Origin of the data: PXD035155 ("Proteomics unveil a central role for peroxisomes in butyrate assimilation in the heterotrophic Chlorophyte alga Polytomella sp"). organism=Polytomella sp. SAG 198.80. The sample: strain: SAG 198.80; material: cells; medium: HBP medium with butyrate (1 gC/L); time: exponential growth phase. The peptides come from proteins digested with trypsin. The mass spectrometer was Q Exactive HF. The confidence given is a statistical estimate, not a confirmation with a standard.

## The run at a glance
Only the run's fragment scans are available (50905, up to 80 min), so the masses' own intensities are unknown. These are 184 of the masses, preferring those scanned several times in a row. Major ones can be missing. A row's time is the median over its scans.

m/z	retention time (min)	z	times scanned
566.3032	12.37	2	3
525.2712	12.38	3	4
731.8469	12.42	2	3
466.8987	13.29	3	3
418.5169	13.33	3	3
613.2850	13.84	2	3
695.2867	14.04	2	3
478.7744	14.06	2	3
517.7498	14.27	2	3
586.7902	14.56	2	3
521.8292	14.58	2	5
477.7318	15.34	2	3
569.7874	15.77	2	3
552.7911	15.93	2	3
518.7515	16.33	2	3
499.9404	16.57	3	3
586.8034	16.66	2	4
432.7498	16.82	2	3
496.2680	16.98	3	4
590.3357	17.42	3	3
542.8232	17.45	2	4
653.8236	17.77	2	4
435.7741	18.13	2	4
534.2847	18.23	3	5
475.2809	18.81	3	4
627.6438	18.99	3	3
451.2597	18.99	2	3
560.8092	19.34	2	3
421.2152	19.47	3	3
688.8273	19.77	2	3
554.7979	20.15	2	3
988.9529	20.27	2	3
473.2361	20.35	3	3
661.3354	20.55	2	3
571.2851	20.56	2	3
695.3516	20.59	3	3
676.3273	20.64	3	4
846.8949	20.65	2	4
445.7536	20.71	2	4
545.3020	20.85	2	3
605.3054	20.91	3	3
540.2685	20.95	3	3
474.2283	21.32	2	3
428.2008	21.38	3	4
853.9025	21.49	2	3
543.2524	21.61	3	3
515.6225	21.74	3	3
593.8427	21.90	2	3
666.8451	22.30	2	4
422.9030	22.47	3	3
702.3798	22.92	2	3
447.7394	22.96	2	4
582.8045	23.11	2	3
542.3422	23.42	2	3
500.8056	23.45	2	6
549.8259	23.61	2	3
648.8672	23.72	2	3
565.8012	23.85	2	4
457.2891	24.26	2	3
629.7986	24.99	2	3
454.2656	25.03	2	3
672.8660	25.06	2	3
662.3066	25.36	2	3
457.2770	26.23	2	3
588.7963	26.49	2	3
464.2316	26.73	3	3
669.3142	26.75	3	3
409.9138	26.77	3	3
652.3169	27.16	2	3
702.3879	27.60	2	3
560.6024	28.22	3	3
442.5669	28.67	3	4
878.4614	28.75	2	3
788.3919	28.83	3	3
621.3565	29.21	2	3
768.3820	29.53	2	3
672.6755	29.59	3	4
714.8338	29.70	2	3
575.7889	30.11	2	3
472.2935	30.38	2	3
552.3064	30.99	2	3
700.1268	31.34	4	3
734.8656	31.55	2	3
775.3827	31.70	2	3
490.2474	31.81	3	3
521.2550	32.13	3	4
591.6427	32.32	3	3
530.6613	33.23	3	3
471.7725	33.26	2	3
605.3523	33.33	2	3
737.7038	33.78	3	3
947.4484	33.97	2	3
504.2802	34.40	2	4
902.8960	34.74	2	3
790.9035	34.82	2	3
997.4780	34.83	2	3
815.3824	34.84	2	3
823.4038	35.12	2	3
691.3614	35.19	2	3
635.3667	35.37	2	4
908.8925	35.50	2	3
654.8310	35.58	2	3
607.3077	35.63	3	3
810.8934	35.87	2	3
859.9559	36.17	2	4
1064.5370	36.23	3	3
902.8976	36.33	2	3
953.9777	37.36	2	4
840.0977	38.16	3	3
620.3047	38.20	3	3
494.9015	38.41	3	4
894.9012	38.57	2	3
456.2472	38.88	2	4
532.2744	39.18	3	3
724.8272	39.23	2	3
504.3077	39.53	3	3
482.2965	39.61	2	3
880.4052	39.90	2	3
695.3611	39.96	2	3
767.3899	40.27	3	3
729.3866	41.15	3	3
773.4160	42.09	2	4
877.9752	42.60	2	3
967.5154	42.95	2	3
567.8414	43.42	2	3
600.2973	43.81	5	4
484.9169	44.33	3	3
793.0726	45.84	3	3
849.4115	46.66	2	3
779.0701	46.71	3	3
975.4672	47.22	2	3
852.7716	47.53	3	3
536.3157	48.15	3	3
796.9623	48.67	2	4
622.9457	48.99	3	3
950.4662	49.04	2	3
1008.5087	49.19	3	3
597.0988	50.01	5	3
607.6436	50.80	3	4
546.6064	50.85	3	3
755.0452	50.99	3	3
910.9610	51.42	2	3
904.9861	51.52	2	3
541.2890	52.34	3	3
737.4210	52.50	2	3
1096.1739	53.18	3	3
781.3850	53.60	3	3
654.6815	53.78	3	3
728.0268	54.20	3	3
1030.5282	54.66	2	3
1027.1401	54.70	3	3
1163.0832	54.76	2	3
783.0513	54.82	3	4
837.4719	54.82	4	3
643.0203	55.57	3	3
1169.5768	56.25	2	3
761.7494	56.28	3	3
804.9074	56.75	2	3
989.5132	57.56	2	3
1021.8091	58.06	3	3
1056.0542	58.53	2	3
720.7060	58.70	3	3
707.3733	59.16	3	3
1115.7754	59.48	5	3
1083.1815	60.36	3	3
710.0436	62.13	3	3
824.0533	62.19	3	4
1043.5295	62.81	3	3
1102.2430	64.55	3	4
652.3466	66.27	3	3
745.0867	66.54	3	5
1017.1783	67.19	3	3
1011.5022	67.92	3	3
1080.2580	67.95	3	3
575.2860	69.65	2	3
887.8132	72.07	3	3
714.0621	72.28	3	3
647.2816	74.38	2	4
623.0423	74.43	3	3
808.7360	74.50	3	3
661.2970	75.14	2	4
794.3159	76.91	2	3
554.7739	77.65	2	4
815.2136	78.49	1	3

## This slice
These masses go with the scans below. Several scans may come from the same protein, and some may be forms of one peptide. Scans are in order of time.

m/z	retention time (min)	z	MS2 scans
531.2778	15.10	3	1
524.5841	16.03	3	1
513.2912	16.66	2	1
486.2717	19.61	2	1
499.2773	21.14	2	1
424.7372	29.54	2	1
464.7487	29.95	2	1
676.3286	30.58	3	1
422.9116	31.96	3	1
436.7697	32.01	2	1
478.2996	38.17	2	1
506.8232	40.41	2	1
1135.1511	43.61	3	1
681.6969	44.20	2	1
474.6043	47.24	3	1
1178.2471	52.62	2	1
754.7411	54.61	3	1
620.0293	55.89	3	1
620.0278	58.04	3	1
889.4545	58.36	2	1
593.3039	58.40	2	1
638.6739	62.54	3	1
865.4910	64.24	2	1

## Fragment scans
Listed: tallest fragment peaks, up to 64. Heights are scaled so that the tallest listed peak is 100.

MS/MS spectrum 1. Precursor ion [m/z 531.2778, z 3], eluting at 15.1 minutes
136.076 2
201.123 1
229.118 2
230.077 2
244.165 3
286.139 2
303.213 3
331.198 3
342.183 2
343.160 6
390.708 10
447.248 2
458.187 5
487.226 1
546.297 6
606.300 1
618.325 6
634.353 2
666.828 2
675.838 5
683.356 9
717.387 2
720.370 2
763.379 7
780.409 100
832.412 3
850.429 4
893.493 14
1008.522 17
Peak labels:
mz,ion
201.12,int LD-CO
229.12,int LD
390.71,y6++
618.33,y10++
666.83,y11-H2O++
675.84,y11++
763.38,y6-NH3
780.41,y6
Proposed sequence: QLDEQVVQRDALR with a sodium ion in place of a proton (+21.982 Da); the site is not settled 0.40
Source protein: Cilia- and flagella-associated protein 53 (PPAR00522_LOCUS13265, A0A7S0V1K5, Polytomella parva), if the peptide is right

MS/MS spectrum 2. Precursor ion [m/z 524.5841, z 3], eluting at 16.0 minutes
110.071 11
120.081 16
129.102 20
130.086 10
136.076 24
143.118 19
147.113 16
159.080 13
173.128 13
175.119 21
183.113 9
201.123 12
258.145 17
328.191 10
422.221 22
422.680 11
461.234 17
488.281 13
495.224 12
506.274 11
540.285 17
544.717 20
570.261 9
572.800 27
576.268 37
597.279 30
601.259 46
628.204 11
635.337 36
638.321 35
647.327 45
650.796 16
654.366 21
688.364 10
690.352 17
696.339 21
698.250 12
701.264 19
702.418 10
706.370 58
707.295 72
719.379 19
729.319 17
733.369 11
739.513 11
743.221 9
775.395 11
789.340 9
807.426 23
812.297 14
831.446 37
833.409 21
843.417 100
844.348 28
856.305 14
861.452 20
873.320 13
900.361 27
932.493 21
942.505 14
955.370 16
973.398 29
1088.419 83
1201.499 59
Peak labels:
mz,ion
110.07,immonium H
129.10,y1-H2O
130.09,y1-NH3
147.11,y1
173.13,a2
183.11,b2-H2O
201.12,b2
258.15,int SAV
422.68,y7++
461.23,y4
544.72,y9++
576.27,y5
601.26,y10++
650.80,y11++
707.30,y6
844.35,y7
973.40,y8
1088.42,y9
1201.50,y10
Proposed sequence: LSAVLDEHMDDQAK 0.99
Source protein: Peptidase M16C associated domain-containing protein (PPAR00522_LOCUS9096, A0A7S0UVG3, Polytomella parva)

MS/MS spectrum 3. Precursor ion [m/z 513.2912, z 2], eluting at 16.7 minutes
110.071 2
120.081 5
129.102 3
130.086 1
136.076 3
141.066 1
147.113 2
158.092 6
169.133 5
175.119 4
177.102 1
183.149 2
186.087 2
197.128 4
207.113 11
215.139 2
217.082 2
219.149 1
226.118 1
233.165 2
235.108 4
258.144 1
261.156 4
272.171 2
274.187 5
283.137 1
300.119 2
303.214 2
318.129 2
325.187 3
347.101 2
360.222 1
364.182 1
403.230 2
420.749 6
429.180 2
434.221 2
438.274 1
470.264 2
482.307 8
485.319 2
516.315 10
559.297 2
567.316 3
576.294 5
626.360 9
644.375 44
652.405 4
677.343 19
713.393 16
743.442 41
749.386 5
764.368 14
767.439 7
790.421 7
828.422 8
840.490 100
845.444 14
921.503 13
Peak labels:
mz,ion
158.09,a2
169.13,int PV-CO
175.12,y1
186.09,b2
197.13,int PV
274.19,y2
283.14,b3
325.19,int PVQ
403.23,y3
420.75,y7++
438.27,int PVQL
470.26,int VQLE
516.32,y4
567.32,int PVQLE
626.36,y5-H2O
644.38,y5
743.44,y6
840.49,y7
Proposed sequence: NAPVQLEVR 0.99
Source protein: Uncharacterized protein (PPAR00522_LOCUS12804, A0A7S0YHY0, Polytomella parva)

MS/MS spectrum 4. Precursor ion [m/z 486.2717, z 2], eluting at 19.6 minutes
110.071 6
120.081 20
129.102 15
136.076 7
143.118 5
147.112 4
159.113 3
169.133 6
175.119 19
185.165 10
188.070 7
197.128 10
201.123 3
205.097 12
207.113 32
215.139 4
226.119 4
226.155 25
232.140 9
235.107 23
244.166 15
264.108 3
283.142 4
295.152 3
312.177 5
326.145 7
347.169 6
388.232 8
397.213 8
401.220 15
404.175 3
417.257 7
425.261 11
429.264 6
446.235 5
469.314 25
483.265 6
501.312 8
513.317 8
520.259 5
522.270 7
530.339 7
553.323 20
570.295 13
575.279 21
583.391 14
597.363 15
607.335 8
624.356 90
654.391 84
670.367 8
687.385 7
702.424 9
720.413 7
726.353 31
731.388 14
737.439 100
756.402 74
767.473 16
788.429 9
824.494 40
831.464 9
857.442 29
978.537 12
Peak labels:
mz,ion
110.07,immonium H
120.08,immonium F
175.12,y1
207.11,a2
235.11,b2
295.15,y2-NH3
312.18,y2
401.22,b4-H2O
425.26,y3
553.32,y4
607.34,y5-NH3
624.36,y5
720.41,y6-NH3
737.44,y6
Proposed sequence: SFLAQLHR 0.99
Source protein: Uncharacterized protein (PPAR00522_LOCUS15296, A0A7S0V633, Polytomella parva)

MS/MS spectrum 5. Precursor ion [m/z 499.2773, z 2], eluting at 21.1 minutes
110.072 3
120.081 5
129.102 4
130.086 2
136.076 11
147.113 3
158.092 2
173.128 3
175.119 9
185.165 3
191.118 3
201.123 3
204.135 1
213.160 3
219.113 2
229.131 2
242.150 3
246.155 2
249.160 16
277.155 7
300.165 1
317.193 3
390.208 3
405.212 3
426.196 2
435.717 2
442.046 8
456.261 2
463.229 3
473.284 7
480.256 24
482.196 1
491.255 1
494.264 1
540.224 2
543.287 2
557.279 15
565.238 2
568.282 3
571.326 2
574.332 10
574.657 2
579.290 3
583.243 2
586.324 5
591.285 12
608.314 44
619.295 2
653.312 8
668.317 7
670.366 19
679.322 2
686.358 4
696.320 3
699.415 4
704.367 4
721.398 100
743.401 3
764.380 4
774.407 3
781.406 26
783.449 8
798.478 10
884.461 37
Peak labels:
mz,ion
136.08,immonium Y
158.09,y1-NH3
175.12,y1
229.13,y2-NH3
242.15,int LQ
246.16,y2
249.16,a2
277.16,b2
300.17,y3-NH3
317.19,y3
405.21,int YLQ
463.23,y4-NH3
480.26,y4
591.29,y5-NH3
608.31,y5
704.37,y6-NH3
721.40,y6
884.46,y7
Proposed sequence: LYLQYAAR 0.99
Source protein: Uncharacterized protein (PPAR00522_LOCUS12804, A0A7S0YHY0, Polytomella parva)
Probable second peptide in the scan: SEQHTLNLTNLAR (3+), giving y4 473.28, b4 482.20, y5 574.33, b5 583.24

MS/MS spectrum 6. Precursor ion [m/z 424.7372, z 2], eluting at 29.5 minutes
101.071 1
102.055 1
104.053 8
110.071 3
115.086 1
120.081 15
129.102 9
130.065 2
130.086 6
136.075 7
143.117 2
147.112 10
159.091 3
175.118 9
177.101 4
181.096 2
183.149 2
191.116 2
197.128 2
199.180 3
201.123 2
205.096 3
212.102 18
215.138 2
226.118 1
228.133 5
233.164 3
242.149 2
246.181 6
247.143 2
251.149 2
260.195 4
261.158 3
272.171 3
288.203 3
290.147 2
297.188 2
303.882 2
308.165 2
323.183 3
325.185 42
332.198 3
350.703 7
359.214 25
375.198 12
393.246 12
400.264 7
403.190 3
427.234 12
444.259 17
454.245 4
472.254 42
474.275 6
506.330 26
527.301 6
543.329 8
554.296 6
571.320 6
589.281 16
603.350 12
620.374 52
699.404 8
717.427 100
Peak labels:
mz,ion
104.05,immonium M
120.08,immonium F
129.10,y1-H2O
130.09,y1-NH3
147.11,y1
212.10,int PN
228.13,int NL
233.16,int LF-CO
246.18,y2
247.14,int FV
261.16,int LF
325.19,int PNL
350.70,y6-NH3++
359.21,y6++
375.20,int NLF
393.25,y3
472.25,int PNLF
506.33,y4
571.32,int PNLFV
603.35,y5-NH3
620.37,y5
717.43,y6
Proposed sequence: MPNLFVK 0.99
Source protein: Protein kinase domain-containing protein (PPAR00522_LOCUS14742, A0A7S0YNX6, Polytomella parva)

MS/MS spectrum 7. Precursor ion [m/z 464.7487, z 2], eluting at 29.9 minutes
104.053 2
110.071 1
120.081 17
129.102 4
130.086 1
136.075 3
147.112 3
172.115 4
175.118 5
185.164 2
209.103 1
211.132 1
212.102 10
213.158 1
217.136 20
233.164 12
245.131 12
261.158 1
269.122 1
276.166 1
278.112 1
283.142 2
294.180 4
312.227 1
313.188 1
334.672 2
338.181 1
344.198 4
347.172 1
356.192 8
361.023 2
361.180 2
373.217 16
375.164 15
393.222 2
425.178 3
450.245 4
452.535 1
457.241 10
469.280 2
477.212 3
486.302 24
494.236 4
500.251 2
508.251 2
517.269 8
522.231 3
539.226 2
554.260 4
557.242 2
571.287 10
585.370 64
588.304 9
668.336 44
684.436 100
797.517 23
Peak labels:
mz,ion
120.08,immonium F
129.10,y1-H2O
130.09,y1-NH3
136.08,immonium Y
147.11,y1
233.16,a2
261.16,b2
294.18,y2
334.67,y5++
375.16,int PNY
425.18,int NYF
457.24,y3
522.23,int PNYF
554.26,y4-NH3
571.29,y4
668.34,y5
Proposed sequence: FLPNYFK 0.90
Source protein: tRNA (guanine-N(7)-)-methyltransferase (PPAR00522_LOCUS3003, A0A7S0YB59, Polytomella parva)

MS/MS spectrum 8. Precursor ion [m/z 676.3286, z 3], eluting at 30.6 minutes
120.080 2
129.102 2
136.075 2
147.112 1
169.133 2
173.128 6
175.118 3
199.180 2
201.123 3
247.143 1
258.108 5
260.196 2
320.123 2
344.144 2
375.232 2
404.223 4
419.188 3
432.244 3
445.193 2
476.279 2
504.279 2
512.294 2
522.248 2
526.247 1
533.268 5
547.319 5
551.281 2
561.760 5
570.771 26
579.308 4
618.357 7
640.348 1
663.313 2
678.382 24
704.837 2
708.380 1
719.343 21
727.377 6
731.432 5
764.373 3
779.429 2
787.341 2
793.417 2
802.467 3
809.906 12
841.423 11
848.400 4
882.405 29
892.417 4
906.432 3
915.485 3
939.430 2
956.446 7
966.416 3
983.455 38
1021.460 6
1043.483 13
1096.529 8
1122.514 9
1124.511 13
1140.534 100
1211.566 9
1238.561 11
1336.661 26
Peak labels:
mz,ion
120.08,immonium F
173.13,a2
175.12,y1
201.12,b2
247.14,int VF
344.14,int EDV
375.23,y3
445.19,b4
512.29,y4
522.25,y9++
526.25,b5-H2O
561.76,y10-H2O++
570.77,y10++
640.35,y5
727.38,y6
841.42,y7
939.43,y8-NH3
956.45,y8
1043.48,y9
1122.51,y10-H2O
1140.53,y10
1336.66,y12
Proposed sequence: SIEDVFPVPSDNSQHSIR 0.99
Source protein: DUF155 domain-containing protein (PPAR00522_LOCUS354, A0A7S0UN55, Polytomella parva)

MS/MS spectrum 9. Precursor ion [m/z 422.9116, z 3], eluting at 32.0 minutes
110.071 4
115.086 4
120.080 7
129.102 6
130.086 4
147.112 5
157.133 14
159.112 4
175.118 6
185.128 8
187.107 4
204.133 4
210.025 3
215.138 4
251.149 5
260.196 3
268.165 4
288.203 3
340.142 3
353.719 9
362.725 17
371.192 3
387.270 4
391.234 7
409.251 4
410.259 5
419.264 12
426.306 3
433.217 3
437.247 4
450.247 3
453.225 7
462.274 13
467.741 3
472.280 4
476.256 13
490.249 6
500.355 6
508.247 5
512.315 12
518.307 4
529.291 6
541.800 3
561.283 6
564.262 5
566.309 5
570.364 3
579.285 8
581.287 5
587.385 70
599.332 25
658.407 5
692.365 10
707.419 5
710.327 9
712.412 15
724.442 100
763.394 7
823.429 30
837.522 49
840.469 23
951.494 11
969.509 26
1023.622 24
Peak labels:
mz,ion
110.07,immonium H
129.10,y1-H2O
130.09,y1-NH3
147.11,y1
157.13,a2
185.13,b2
260.20,y2
340.14,int HAM
371.19,int LEQ
391.23,y3
450.25,int QLHA
453.23,int LHAM
462.27,y4
476.26,y8-H2O++
508.25,int EQLH
541.80,y9++
599.33,y5
712.41,y6
840.47,y7
951.49,y8-H2O
969.51,y8
Proposed sequence: LALEQLHAMIK 0.99
Source protein: Uncharacterized protein (PPAR00522_LOCUS12804, A0A7S0YHY0, Polytomella parva)
Probable second peptide in the scan: AAVSVLHSLVLR (3+), giving y1 175.12, y2 288.20, y3 387.27, y4 500.36, y5 587.39, y6 724.44, y7 837.52, y9 1023.62

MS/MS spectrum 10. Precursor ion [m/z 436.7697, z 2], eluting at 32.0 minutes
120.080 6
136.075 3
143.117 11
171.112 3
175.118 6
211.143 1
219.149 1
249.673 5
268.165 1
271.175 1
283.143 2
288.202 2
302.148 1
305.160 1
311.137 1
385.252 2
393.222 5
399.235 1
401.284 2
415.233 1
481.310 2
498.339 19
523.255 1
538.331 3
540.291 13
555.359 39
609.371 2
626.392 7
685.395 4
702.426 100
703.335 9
Peak labels:
mz,ion
120.08,immonium F
143.12,a2
171.11,b2
175.12,y1
211.14,int PL
249.67,y4++
268.17,int GPL
271.18,y2-NH3
288.20,y2
302.15,int FGP
401.28,y3
415.23,int FGPL
481.31,y4-NH3
498.34,y4
538.33,y5-NH3
555.36,y5
685.40,y6-NH3
702.43,y6
Proposed sequence: AVFGPLIR 0.99
Source protein: Peptidase M16C associated domain-containing protein (PPAR00522_LOCUS9096, A0A7S0UVG3, Polytomella parva)

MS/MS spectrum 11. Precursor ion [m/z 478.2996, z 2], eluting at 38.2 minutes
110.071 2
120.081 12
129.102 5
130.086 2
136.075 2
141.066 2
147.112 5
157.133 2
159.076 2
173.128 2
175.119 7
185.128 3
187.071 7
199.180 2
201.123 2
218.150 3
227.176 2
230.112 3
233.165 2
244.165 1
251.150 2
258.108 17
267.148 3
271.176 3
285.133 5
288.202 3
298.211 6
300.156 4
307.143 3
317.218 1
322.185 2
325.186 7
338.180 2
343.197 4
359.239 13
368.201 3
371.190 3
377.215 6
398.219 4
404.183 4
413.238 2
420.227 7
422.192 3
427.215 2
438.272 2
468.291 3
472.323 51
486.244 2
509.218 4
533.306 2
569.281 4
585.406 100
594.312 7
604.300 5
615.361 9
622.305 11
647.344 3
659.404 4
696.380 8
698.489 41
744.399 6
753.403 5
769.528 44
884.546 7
Peak labels:
mz,ion
157.13,int AL-CO
159.08,a2
175.12,y1
185.13,int AL
187.07,b2
199.18,int LL-CO
227.18,int LL
230.11,a3
258.11,b3
271.18,y2-NH3
288.20,y2
298.21,int ALL
300.16,int DAL
343.20,a4
359.24,y3
371.19,b4
413.24,int DALL
472.32,y4
585.41,y5
698.49,y6
769.53,y7
884.55,y8
Proposed sequence: ADALLIALR 0.99
Source protein: DUF155 domain-containing protein (PPAR00522_LOCUS354, A0A7S0UN55, Polytomella parva)

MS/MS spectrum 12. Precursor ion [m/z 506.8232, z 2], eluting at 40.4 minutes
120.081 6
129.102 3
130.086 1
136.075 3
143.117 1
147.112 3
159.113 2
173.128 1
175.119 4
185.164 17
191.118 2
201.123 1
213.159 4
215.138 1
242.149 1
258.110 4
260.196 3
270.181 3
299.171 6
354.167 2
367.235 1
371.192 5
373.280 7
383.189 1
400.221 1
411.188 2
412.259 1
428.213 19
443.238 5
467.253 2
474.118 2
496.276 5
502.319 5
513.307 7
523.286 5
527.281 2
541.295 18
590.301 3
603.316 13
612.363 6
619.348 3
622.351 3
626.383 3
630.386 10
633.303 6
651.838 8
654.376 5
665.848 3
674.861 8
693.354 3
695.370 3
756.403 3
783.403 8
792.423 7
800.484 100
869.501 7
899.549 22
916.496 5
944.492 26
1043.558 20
Peak labels:
mz,ion
129.10,y1-H2O
130.09,y1-NH3
147.11,y1
185.16,a2
213.16,b2
242.15,int IQ
258.11,int QE
260.20,y2
270.18,b3
299.17,int GIQ
371.19,int IQE
373.28,y3
428.21,int GIQE
502.32,y4
612.36,y5-H2O
622.35,b6-H2O
630.39,y5
800.48,y7
899.55,y8
Proposed sequence: IVGIQELLK 0.99
Source protein: Peptidase M16C associated domain-containing protein (PPAR00522_LOCUS9096, A0A7S0UVG3, Polytomella parva)

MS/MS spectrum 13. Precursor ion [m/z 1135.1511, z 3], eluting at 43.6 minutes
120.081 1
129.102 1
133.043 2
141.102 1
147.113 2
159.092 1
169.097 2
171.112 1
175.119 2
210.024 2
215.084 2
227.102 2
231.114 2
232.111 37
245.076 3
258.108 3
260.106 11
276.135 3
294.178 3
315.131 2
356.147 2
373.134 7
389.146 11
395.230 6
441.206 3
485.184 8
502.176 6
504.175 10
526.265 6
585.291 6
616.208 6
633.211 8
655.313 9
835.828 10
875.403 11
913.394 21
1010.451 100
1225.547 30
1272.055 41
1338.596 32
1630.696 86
Peak labels:
mz,ion
120.08,immonium F
129.10,y1-H2O
133.04,a1
147.11,y1
159.09,immonium W
227.10,int PE
232.11,a2
245.08,int ED
258.11,int EQ
260.11,b2
276.14,int FQ
294.18,y2
315.13,int QEG
356.15,int PEE
373.13,int DEQ
389.15,b3
395.23,y3
485.18,int PEEE
502.18,int EDEQ
504.18,b4
526.27,y4
633.21,b5
655.31,y5
875.40,y14-H2O++
913.39,y7
1010.45,y8
1225.55,y10
1272.06,y20++
Proposed sequence: C[Carbamidomethyl]VEDEQVFQQEGWHYELNTPEEEMTFK at M+1 0.70; else C[Carbamidomethyl]VEDEQ[Deamidated]VFQQEGWHYELNTPEEEMTFK 0.25
A deamidated peptide is hard to tell from a heavier isotope of the unmodified one.
Source protein: Peptidase M16C associated domain-containing protein (PPAR00522_LOCUS9096, A0A7S0UVG3, Polytomella parva)

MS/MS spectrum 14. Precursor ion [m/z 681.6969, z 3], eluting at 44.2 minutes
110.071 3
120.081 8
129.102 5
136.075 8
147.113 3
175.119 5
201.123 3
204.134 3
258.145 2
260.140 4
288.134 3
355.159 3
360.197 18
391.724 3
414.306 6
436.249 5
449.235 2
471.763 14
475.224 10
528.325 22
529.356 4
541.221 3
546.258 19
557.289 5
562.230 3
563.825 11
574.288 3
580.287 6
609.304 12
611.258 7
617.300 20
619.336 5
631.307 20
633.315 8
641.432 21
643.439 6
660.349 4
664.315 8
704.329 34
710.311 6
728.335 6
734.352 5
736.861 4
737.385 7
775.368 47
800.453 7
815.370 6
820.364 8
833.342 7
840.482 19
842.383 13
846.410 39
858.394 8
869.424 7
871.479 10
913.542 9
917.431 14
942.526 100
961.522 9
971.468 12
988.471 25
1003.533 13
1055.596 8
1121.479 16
Peak labels:
mz,ion
175.12,y1
258.15,b5++
360.20,y4
391.72,b8-H2O++
436.25,b9++
471.76,b10++
475.22,y5
546.26,y6
563.83,b12++
617.30,y7
704.33,y8
775.37,y9
800.45,b8
846.41,y10
871.48,b9
917.43,y11
942.53,b10
971.47,y12-NH3
988.47,y12
1055.60,b11
Proposed sequence: KDVATLTAAAIAAAASAAN[Deamidated]GGAR 0.99
Source protein: Uncharacterized protein (PPAR00522_LOCUS12804, A0A7S0YHY0, Polytomella parva)

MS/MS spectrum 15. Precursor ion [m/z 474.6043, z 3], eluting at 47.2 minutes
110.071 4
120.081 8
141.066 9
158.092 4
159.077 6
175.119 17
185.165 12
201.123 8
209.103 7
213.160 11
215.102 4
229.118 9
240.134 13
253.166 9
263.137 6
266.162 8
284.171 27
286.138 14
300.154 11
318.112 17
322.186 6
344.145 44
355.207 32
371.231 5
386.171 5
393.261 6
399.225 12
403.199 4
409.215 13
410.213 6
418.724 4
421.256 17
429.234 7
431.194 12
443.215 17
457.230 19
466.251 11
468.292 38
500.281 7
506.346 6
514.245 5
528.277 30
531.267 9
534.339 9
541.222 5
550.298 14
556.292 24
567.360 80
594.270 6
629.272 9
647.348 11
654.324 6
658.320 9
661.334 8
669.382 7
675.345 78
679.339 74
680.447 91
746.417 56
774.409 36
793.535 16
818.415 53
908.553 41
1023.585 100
Peak labels:
mz,ion
110.07,immonium H
159.08,a2
266.16,y2-H2O
284.17,y2
286.14,b3
322.19,int IAH
344.15,int LDD
355.21,y3
399.23,b4
421.26,int VIAH
443.22,int DVLD
457.23,int LDDI
468.29,y4
514.25,b5
567.36,y5
629.27,b6
680.45,y6
793.54,y7
908.55,y8
1023.59,y9
Proposed sequence: ADVLDDIIVIAHK 0.99
Source protein: Cytochrome P450 (PPAR00522_LOCUS7550, A0A7S0YBK6, Polytomella parva)

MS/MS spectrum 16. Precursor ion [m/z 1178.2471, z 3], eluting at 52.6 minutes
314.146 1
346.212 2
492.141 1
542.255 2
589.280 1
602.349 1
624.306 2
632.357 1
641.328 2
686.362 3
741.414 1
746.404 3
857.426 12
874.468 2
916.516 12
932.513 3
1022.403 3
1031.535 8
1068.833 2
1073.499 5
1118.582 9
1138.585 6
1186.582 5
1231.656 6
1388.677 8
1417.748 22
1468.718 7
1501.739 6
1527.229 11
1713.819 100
Peak labels:
mz,ion
602.35,y5
746.40,y7
916.52,y9
1031.54,y10
1073.50,b20++
1118.58,y11
1138.59,y23++
1231.66,y12
Proposed sequence: GYFLGDDFINDSRPSATTTSGVLSN[Deamidated]GIGSVLSQR 0.60
Source protein: DUF155 domain-containing protein (PPAR00522_LOCUS354, A0A7S0UN55, Polytomella parva), if the peptide is right

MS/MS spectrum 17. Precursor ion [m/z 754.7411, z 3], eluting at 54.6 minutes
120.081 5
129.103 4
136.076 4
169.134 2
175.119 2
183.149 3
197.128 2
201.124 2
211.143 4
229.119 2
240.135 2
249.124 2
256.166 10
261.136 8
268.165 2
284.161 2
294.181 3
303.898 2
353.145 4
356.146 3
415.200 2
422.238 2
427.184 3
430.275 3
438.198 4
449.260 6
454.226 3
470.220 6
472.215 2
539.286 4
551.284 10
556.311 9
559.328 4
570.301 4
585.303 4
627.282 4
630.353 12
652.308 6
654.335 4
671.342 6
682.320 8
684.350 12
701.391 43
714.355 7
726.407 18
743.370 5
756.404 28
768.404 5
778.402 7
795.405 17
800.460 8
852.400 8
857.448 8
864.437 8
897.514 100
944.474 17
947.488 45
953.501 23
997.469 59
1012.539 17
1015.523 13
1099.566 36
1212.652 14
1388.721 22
Peak labels:
mz,ion
169.13,int PV-CO
175.12,y1
183.15,int LP-CO
197.13,int PV
201.12,int LS
211.14,int LP
256.17,b3
268.17,int PVA
430.28,y4
438.20,int PPNE
449.26,y9++
454.23,int PNEL
551.28,int PPNEL
630.35,y6
682.32,int PPNELM
701.39,y7
800.46,y8
897.51,y9
947.49,y18++
1012.54,y10
1099.57,y11
1212.65,y12
Proposed sequence: AALLPPNELMLSDPVAAEALAR 0.99
Source protein: Peptidase M16C associated domain-containing protein (PPAR00522_LOCUS9096, A0A7S0UVG3, Polytomella parva)
Probable second peptide in the scan: AAGITC[Carbamidomethyl]PILPGIM[Oxidation]PIASYAGFK (3+), giving y2 294.18, y4 422.24, y5 585.30, y7 743.37, y9 953.50

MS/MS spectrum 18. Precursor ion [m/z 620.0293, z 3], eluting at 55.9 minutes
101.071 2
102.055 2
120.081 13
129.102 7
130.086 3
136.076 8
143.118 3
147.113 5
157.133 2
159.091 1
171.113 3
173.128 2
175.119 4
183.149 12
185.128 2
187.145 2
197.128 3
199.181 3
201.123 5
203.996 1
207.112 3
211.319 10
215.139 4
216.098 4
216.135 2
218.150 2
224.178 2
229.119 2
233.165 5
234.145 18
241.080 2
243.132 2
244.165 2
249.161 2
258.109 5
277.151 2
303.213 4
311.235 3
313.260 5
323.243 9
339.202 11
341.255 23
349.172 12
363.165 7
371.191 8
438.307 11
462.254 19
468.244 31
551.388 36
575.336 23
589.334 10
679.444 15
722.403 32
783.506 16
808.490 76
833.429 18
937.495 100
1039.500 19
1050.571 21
Peak labels:
mz,ion
101.07,immonium Q
102.06,immonium E
120.08,immonium F
129.10,y1-H2O
130.09,y1-NH3
147.11,y1
173.13,int LS-CO
197.13,int VP
201.12,int LS
215.14,int EL-CO
216.10,int SQ
216.14,y2-H2O
224.18,b2-H2O
229.12,int LD
234.15,y2
243.13,int EL
258.11,int QE
313.26,a3
323.24,b3-H2O
339.20,int PIQ
341.26,b3
349.17,y3
363.17,int SQF
371.19,int IQE
438.31,b4
462.25,y4
468.24,int PIQE
551.39,b5
575.34,y5
679.44,b6
722.40,y6
808.49,b7
833.43,y7-NH3
937.50,y8
1050.57,y9
Proposed sequence: KIVPIQELSQFLLDSK 0.99
Source protein: DUF155 domain-containing protein (PPAR00522_LOCUS354, A0A7S0UN55, Polytomella parva)

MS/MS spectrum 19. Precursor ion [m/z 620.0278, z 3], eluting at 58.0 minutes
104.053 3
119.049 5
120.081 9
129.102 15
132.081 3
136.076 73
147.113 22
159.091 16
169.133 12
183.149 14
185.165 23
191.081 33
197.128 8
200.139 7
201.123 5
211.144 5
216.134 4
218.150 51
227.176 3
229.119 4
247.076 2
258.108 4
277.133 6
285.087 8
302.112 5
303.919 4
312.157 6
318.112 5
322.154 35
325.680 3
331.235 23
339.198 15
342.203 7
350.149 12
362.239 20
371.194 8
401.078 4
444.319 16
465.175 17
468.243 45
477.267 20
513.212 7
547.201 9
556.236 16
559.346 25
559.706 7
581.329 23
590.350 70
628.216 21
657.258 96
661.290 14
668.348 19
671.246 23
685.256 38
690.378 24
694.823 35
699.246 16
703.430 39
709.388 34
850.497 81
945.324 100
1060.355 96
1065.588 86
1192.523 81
Peak labels:
mz,ion
120.08,immonium F
129.10,y1-H2O
147.11,y1
185.17,a2
342.20,int LLD
362.24,y3
371.19,int IQE
468.24,int PIQE
477.27,y4
581.33,y10-NH3++
590.35,y5
703.43,y6
709.39,y12-H2O++
850.50,y7
1065.59,y9
Proposed sequence: IVPIQELSQFLLDSKK 0.90
Source protein: DUF155 domain-containing protein (PPAR00522_LOCUS354, A0A7S0UN55, Polytomella parva)

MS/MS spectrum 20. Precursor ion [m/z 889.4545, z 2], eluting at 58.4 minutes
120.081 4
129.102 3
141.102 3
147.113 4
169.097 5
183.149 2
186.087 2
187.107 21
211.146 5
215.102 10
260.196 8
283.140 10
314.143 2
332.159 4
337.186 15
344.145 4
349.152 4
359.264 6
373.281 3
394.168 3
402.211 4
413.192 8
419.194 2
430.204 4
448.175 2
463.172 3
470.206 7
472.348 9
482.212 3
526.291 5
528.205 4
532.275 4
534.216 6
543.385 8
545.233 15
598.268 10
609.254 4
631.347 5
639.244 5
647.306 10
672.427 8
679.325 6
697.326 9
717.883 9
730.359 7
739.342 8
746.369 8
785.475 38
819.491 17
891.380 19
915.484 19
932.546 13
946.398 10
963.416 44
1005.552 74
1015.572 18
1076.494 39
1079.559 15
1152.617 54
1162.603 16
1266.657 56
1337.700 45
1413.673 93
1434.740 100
Peak labels:
mz,ion
120.08,immonium F
129.10,y1-H2O
141.10,int PA-CO
147.11,y1
169.10,int PA
186.09,int AN
187.11,a2
215.10,b2
260.20,y2
283.14,int PAN
344.15,b3
359.26,y3
419.19,int AFEA
430.20,int PANF
472.35,y4
543.39,y5
545.23,int PANFD
609.25,b6-NH3
672.43,y6
717.88,y13++
819.49,y7
1005.55,y9
1152.62,y10
1266.66,y11
1337.70,y12
1434.74,y13
Proposed sequence: DVEPANFDAFEALVIK 0.99
Source protein: Peptidase M16C associated domain-containing protein (PPAR00522_LOCUS9096, A0A7S0UVG3, Polytomella parva)

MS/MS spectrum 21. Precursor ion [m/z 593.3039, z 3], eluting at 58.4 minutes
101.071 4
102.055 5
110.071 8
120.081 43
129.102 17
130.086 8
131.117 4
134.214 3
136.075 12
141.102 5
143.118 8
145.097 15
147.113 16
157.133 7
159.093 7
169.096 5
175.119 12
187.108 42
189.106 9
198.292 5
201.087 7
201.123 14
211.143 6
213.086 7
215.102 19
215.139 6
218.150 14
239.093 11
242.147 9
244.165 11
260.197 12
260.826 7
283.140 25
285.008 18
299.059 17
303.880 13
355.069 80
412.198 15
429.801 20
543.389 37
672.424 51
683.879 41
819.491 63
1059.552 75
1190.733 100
The same neutral mass as scan 20, in a different charge state and at about the same time. Recurring here: scan 20's b2, y1, y2, y5, y6 and y7.
Peak labels:
mz,ion
102.06,immonium E
120.08,immonium F
129.10,y1-H2O
130.09,y1-NH3
147.11,y1
187.11,a2
215.10,b2
260.20,y2
283.14,int PAN
543.39,y5
672.42,y6
819.49,y7
Proposed sequence: DVEPANFDAFEALVIK 0.90
Source protein: Peptidase M16C associated domain-containing protein (PPAR00522_LOCUS9096, A0A7S0UVG3, Polytomella parva)

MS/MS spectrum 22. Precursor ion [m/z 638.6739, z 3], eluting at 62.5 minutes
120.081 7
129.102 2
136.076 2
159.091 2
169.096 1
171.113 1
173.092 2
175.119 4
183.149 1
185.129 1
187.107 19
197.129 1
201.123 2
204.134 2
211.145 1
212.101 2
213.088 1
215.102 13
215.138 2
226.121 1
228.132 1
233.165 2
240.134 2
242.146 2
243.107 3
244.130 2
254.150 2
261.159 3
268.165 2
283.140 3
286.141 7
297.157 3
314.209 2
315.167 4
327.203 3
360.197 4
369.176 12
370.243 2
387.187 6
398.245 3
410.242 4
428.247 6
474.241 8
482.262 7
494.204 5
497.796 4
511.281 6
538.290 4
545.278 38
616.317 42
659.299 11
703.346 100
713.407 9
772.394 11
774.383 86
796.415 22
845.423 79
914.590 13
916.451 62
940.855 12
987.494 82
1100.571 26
Peak labels:
mz,ion
171.11,int VA
173.09,int AT
175.12,y1
185.13,int AI
187.11,a2
197.13,int TL-H2O
215.10,b2
215.14,int TL
243.11,int ANG
244.13,int TAA
286.14,b3
315.17,int TAAA
327.20,int AAAI
360.20,y4
369.18,b4-H2O
387.19,b4
474.24,y5
482.26,b5-H2O
545.28,y6
616.32,y7
703.35,y8
774.38,y9
796.42,b9-H2O
845.42,y10
916.45,y11
987.49,y12
1100.57,y13
Proposed sequence: DVATLTAAAIAAAASAANGGAR 0.99
Source protein: Uncharacterized protein (PPAR00522_LOCUS12804, A0A7S0YHY0, Polytomella parva)

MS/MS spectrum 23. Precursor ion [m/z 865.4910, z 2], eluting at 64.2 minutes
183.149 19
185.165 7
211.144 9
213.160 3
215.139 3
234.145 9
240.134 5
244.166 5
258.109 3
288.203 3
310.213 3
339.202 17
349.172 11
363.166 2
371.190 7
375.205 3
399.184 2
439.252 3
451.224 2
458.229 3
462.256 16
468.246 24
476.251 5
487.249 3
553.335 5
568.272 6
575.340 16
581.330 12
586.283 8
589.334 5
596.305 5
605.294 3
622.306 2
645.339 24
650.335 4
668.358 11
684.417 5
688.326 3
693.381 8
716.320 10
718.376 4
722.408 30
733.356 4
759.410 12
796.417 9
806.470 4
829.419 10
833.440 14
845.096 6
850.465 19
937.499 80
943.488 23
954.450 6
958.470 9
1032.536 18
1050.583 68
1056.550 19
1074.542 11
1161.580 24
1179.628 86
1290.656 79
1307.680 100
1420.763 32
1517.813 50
Relative to scan 19, this peptide measures about 128.09 Da lighter. Moved by the same mass: scan 19's y3 to 234.15 (y2 here), y4 to 349.17 (y3 here), y5 to 462.26 (y4 here), y6 to 575.34 (y5 here), y7 to 722.41 (y6 here).
Peak labels:
mz,ion
183.15,int PI-CO
185.17,a2
211.14,int PI
213.16,b2
234.15,y2
258.11,int QE
310.21,b3
339.20,int PIQ
349.17,y3
363.17,int SQF
371.19,int IQE
462.26,y4
468.25,int PIQE
476.25,int LSQF
575.34,y5
581.33,int PIQEL
645.34,y11-H2O++
668.36,int PIQELS
722.41,y6
759.41,y13++
833.44,y7-NH3
850.47,y7
937.50,y8
1050.58,y9
1179.63,y10
1290.66,y11-NH3
1307.68,y11
1420.76,y12
1517.81,y13
Proposed sequence: IVPIQELSQFLLDSK 0.99
Source protein: DUF155 domain-containing protein (PPAR00522_LOCUS354, A0A7S0UN55, Polytomella parva)

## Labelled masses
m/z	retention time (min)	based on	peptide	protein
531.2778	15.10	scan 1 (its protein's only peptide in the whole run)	QLDEQVVQRDALR and a sodium ion in place of a proton (+21.982 Da), position not fixed by the fragments (only a guess)	Cilia- and flagella-associated protein 53 (A0A7S0V1K5), if the peptide is right (rests on one peptide)
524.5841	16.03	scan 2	LSAVLDEHMDDQAK	Peptidase M16C associated domain-containing protein (A0A7S0UVG3)
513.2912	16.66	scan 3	NAPVQLEVR	Uncharacterized protein (A0A7S0YHY0)
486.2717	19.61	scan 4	SFLAQLHR	Uncharacterized protein (A0A7S0V633)
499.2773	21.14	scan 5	LYLQYAAR	Uncharacterized protein (A0A7S0YHY0)
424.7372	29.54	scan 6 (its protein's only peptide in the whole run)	MPNLFVK	Protein kinase domain-containing protein (A0A7S0YNX6) (rests on one peptide)
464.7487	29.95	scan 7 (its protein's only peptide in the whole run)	FLPNYFK	tRNA (guanine-N(7)-)-methyltransferase (A0A7S0YB59) (rests on one peptide)
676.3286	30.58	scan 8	SIEDVFPVPSDNSQHSIR	DUF155 domain-containing protein (A0A7S0UN55)
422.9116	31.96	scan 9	LALEQLHAMIK	Uncharacterized protein (A0A7S0YHY0)
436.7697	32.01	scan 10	AVFGPLIR	Peptidase M16C associated domain-containing protein (A0A7S0UVG3)
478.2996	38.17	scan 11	ADALLIALR	DUF155 domain-containing protein (A0A7S0UN55)
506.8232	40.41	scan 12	IVGIQELLK	Peptidase M16C associated domain-containing protein (A0A7S0UVG3)
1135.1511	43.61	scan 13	C[Carbamidomethyl]VEDEQVFQQEGWHYELNTPEEEMTFK at M+1 (uncertain)	Peptidase M16C associated domain-containing protein (A0A7S0UVG3)
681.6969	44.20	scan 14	KDVATLTAAAIAAAASAAN[Deamidated]GGAR	Uncharacterized protein (A0A7S0YHY0)
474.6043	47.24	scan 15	ADVLDDIIVIAHK	Cytochrome P450 (A0A7S0YBK6)
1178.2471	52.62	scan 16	GYFLGDDFINDSRPSATTTSGVLSN[Deamidated]GIGSVLSQR (uncertain)	DUF155 domain-containing protein (A0A7S0UN55), if the peptide is right
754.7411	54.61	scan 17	AALLPPNELMLSDPVAAEALAR	Peptidase M16C associated domain-containing protein (A0A7S0UVG3)
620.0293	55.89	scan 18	KIVPIQELSQFLLDSK	DUF155 domain-containing protein (A0A7S0UN55)
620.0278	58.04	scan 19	IVPIQELSQFLLDSKK	DUF155 domain-containing protein (A0A7S0UN55)
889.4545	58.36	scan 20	DVEPANFDAFEALVIK	Peptidase M16C associated domain-containing protein (A0A7S0UVG3)
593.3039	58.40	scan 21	DVEPANFDAFEALVIK	Peptidase M16C associated domain-containing protein (A0A7S0UVG3)
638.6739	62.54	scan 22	DVATLTAAAIAAAASAANGGAR	Uncharacterized protein (A0A7S0YHY0)
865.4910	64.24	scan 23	IVPIQELSQFLLDSK	DUF155 domain-containing protein (A0A7S0UN55)

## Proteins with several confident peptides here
- Scans 2, 10, 12, 13, 17, 20 and 21: 6 peptides of Peptidase M16C associated domain-containing protein (PPAR00522_LOCUS9096, A0A7S0UVG3, Polytomella parva). These scans cover residues 252-278, 359-372, 414-422, 532-547, 616-637 and 642-649 of its 748 residues.
- Scans 3, 5, 9, 14 and 22: 5 peptides of Uncharacterized protein (PPAR00522_LOCUS12804, A0A7S0YHY0, Polytomella parva). These scans cover residues 25-47, 178-185, 413-421 and 506-516 of its 545 residues.
- Scans 8, 11, 18, 19 and 23: 5 peptides of DUF155 domain-containing protein (PPAR00522_LOCUS354, A0A7S0UN55, Polytomella parva). These scans cover residues 102-119, 322-330 and 418-434 of its 479 residues. Scan 16 may belong here too.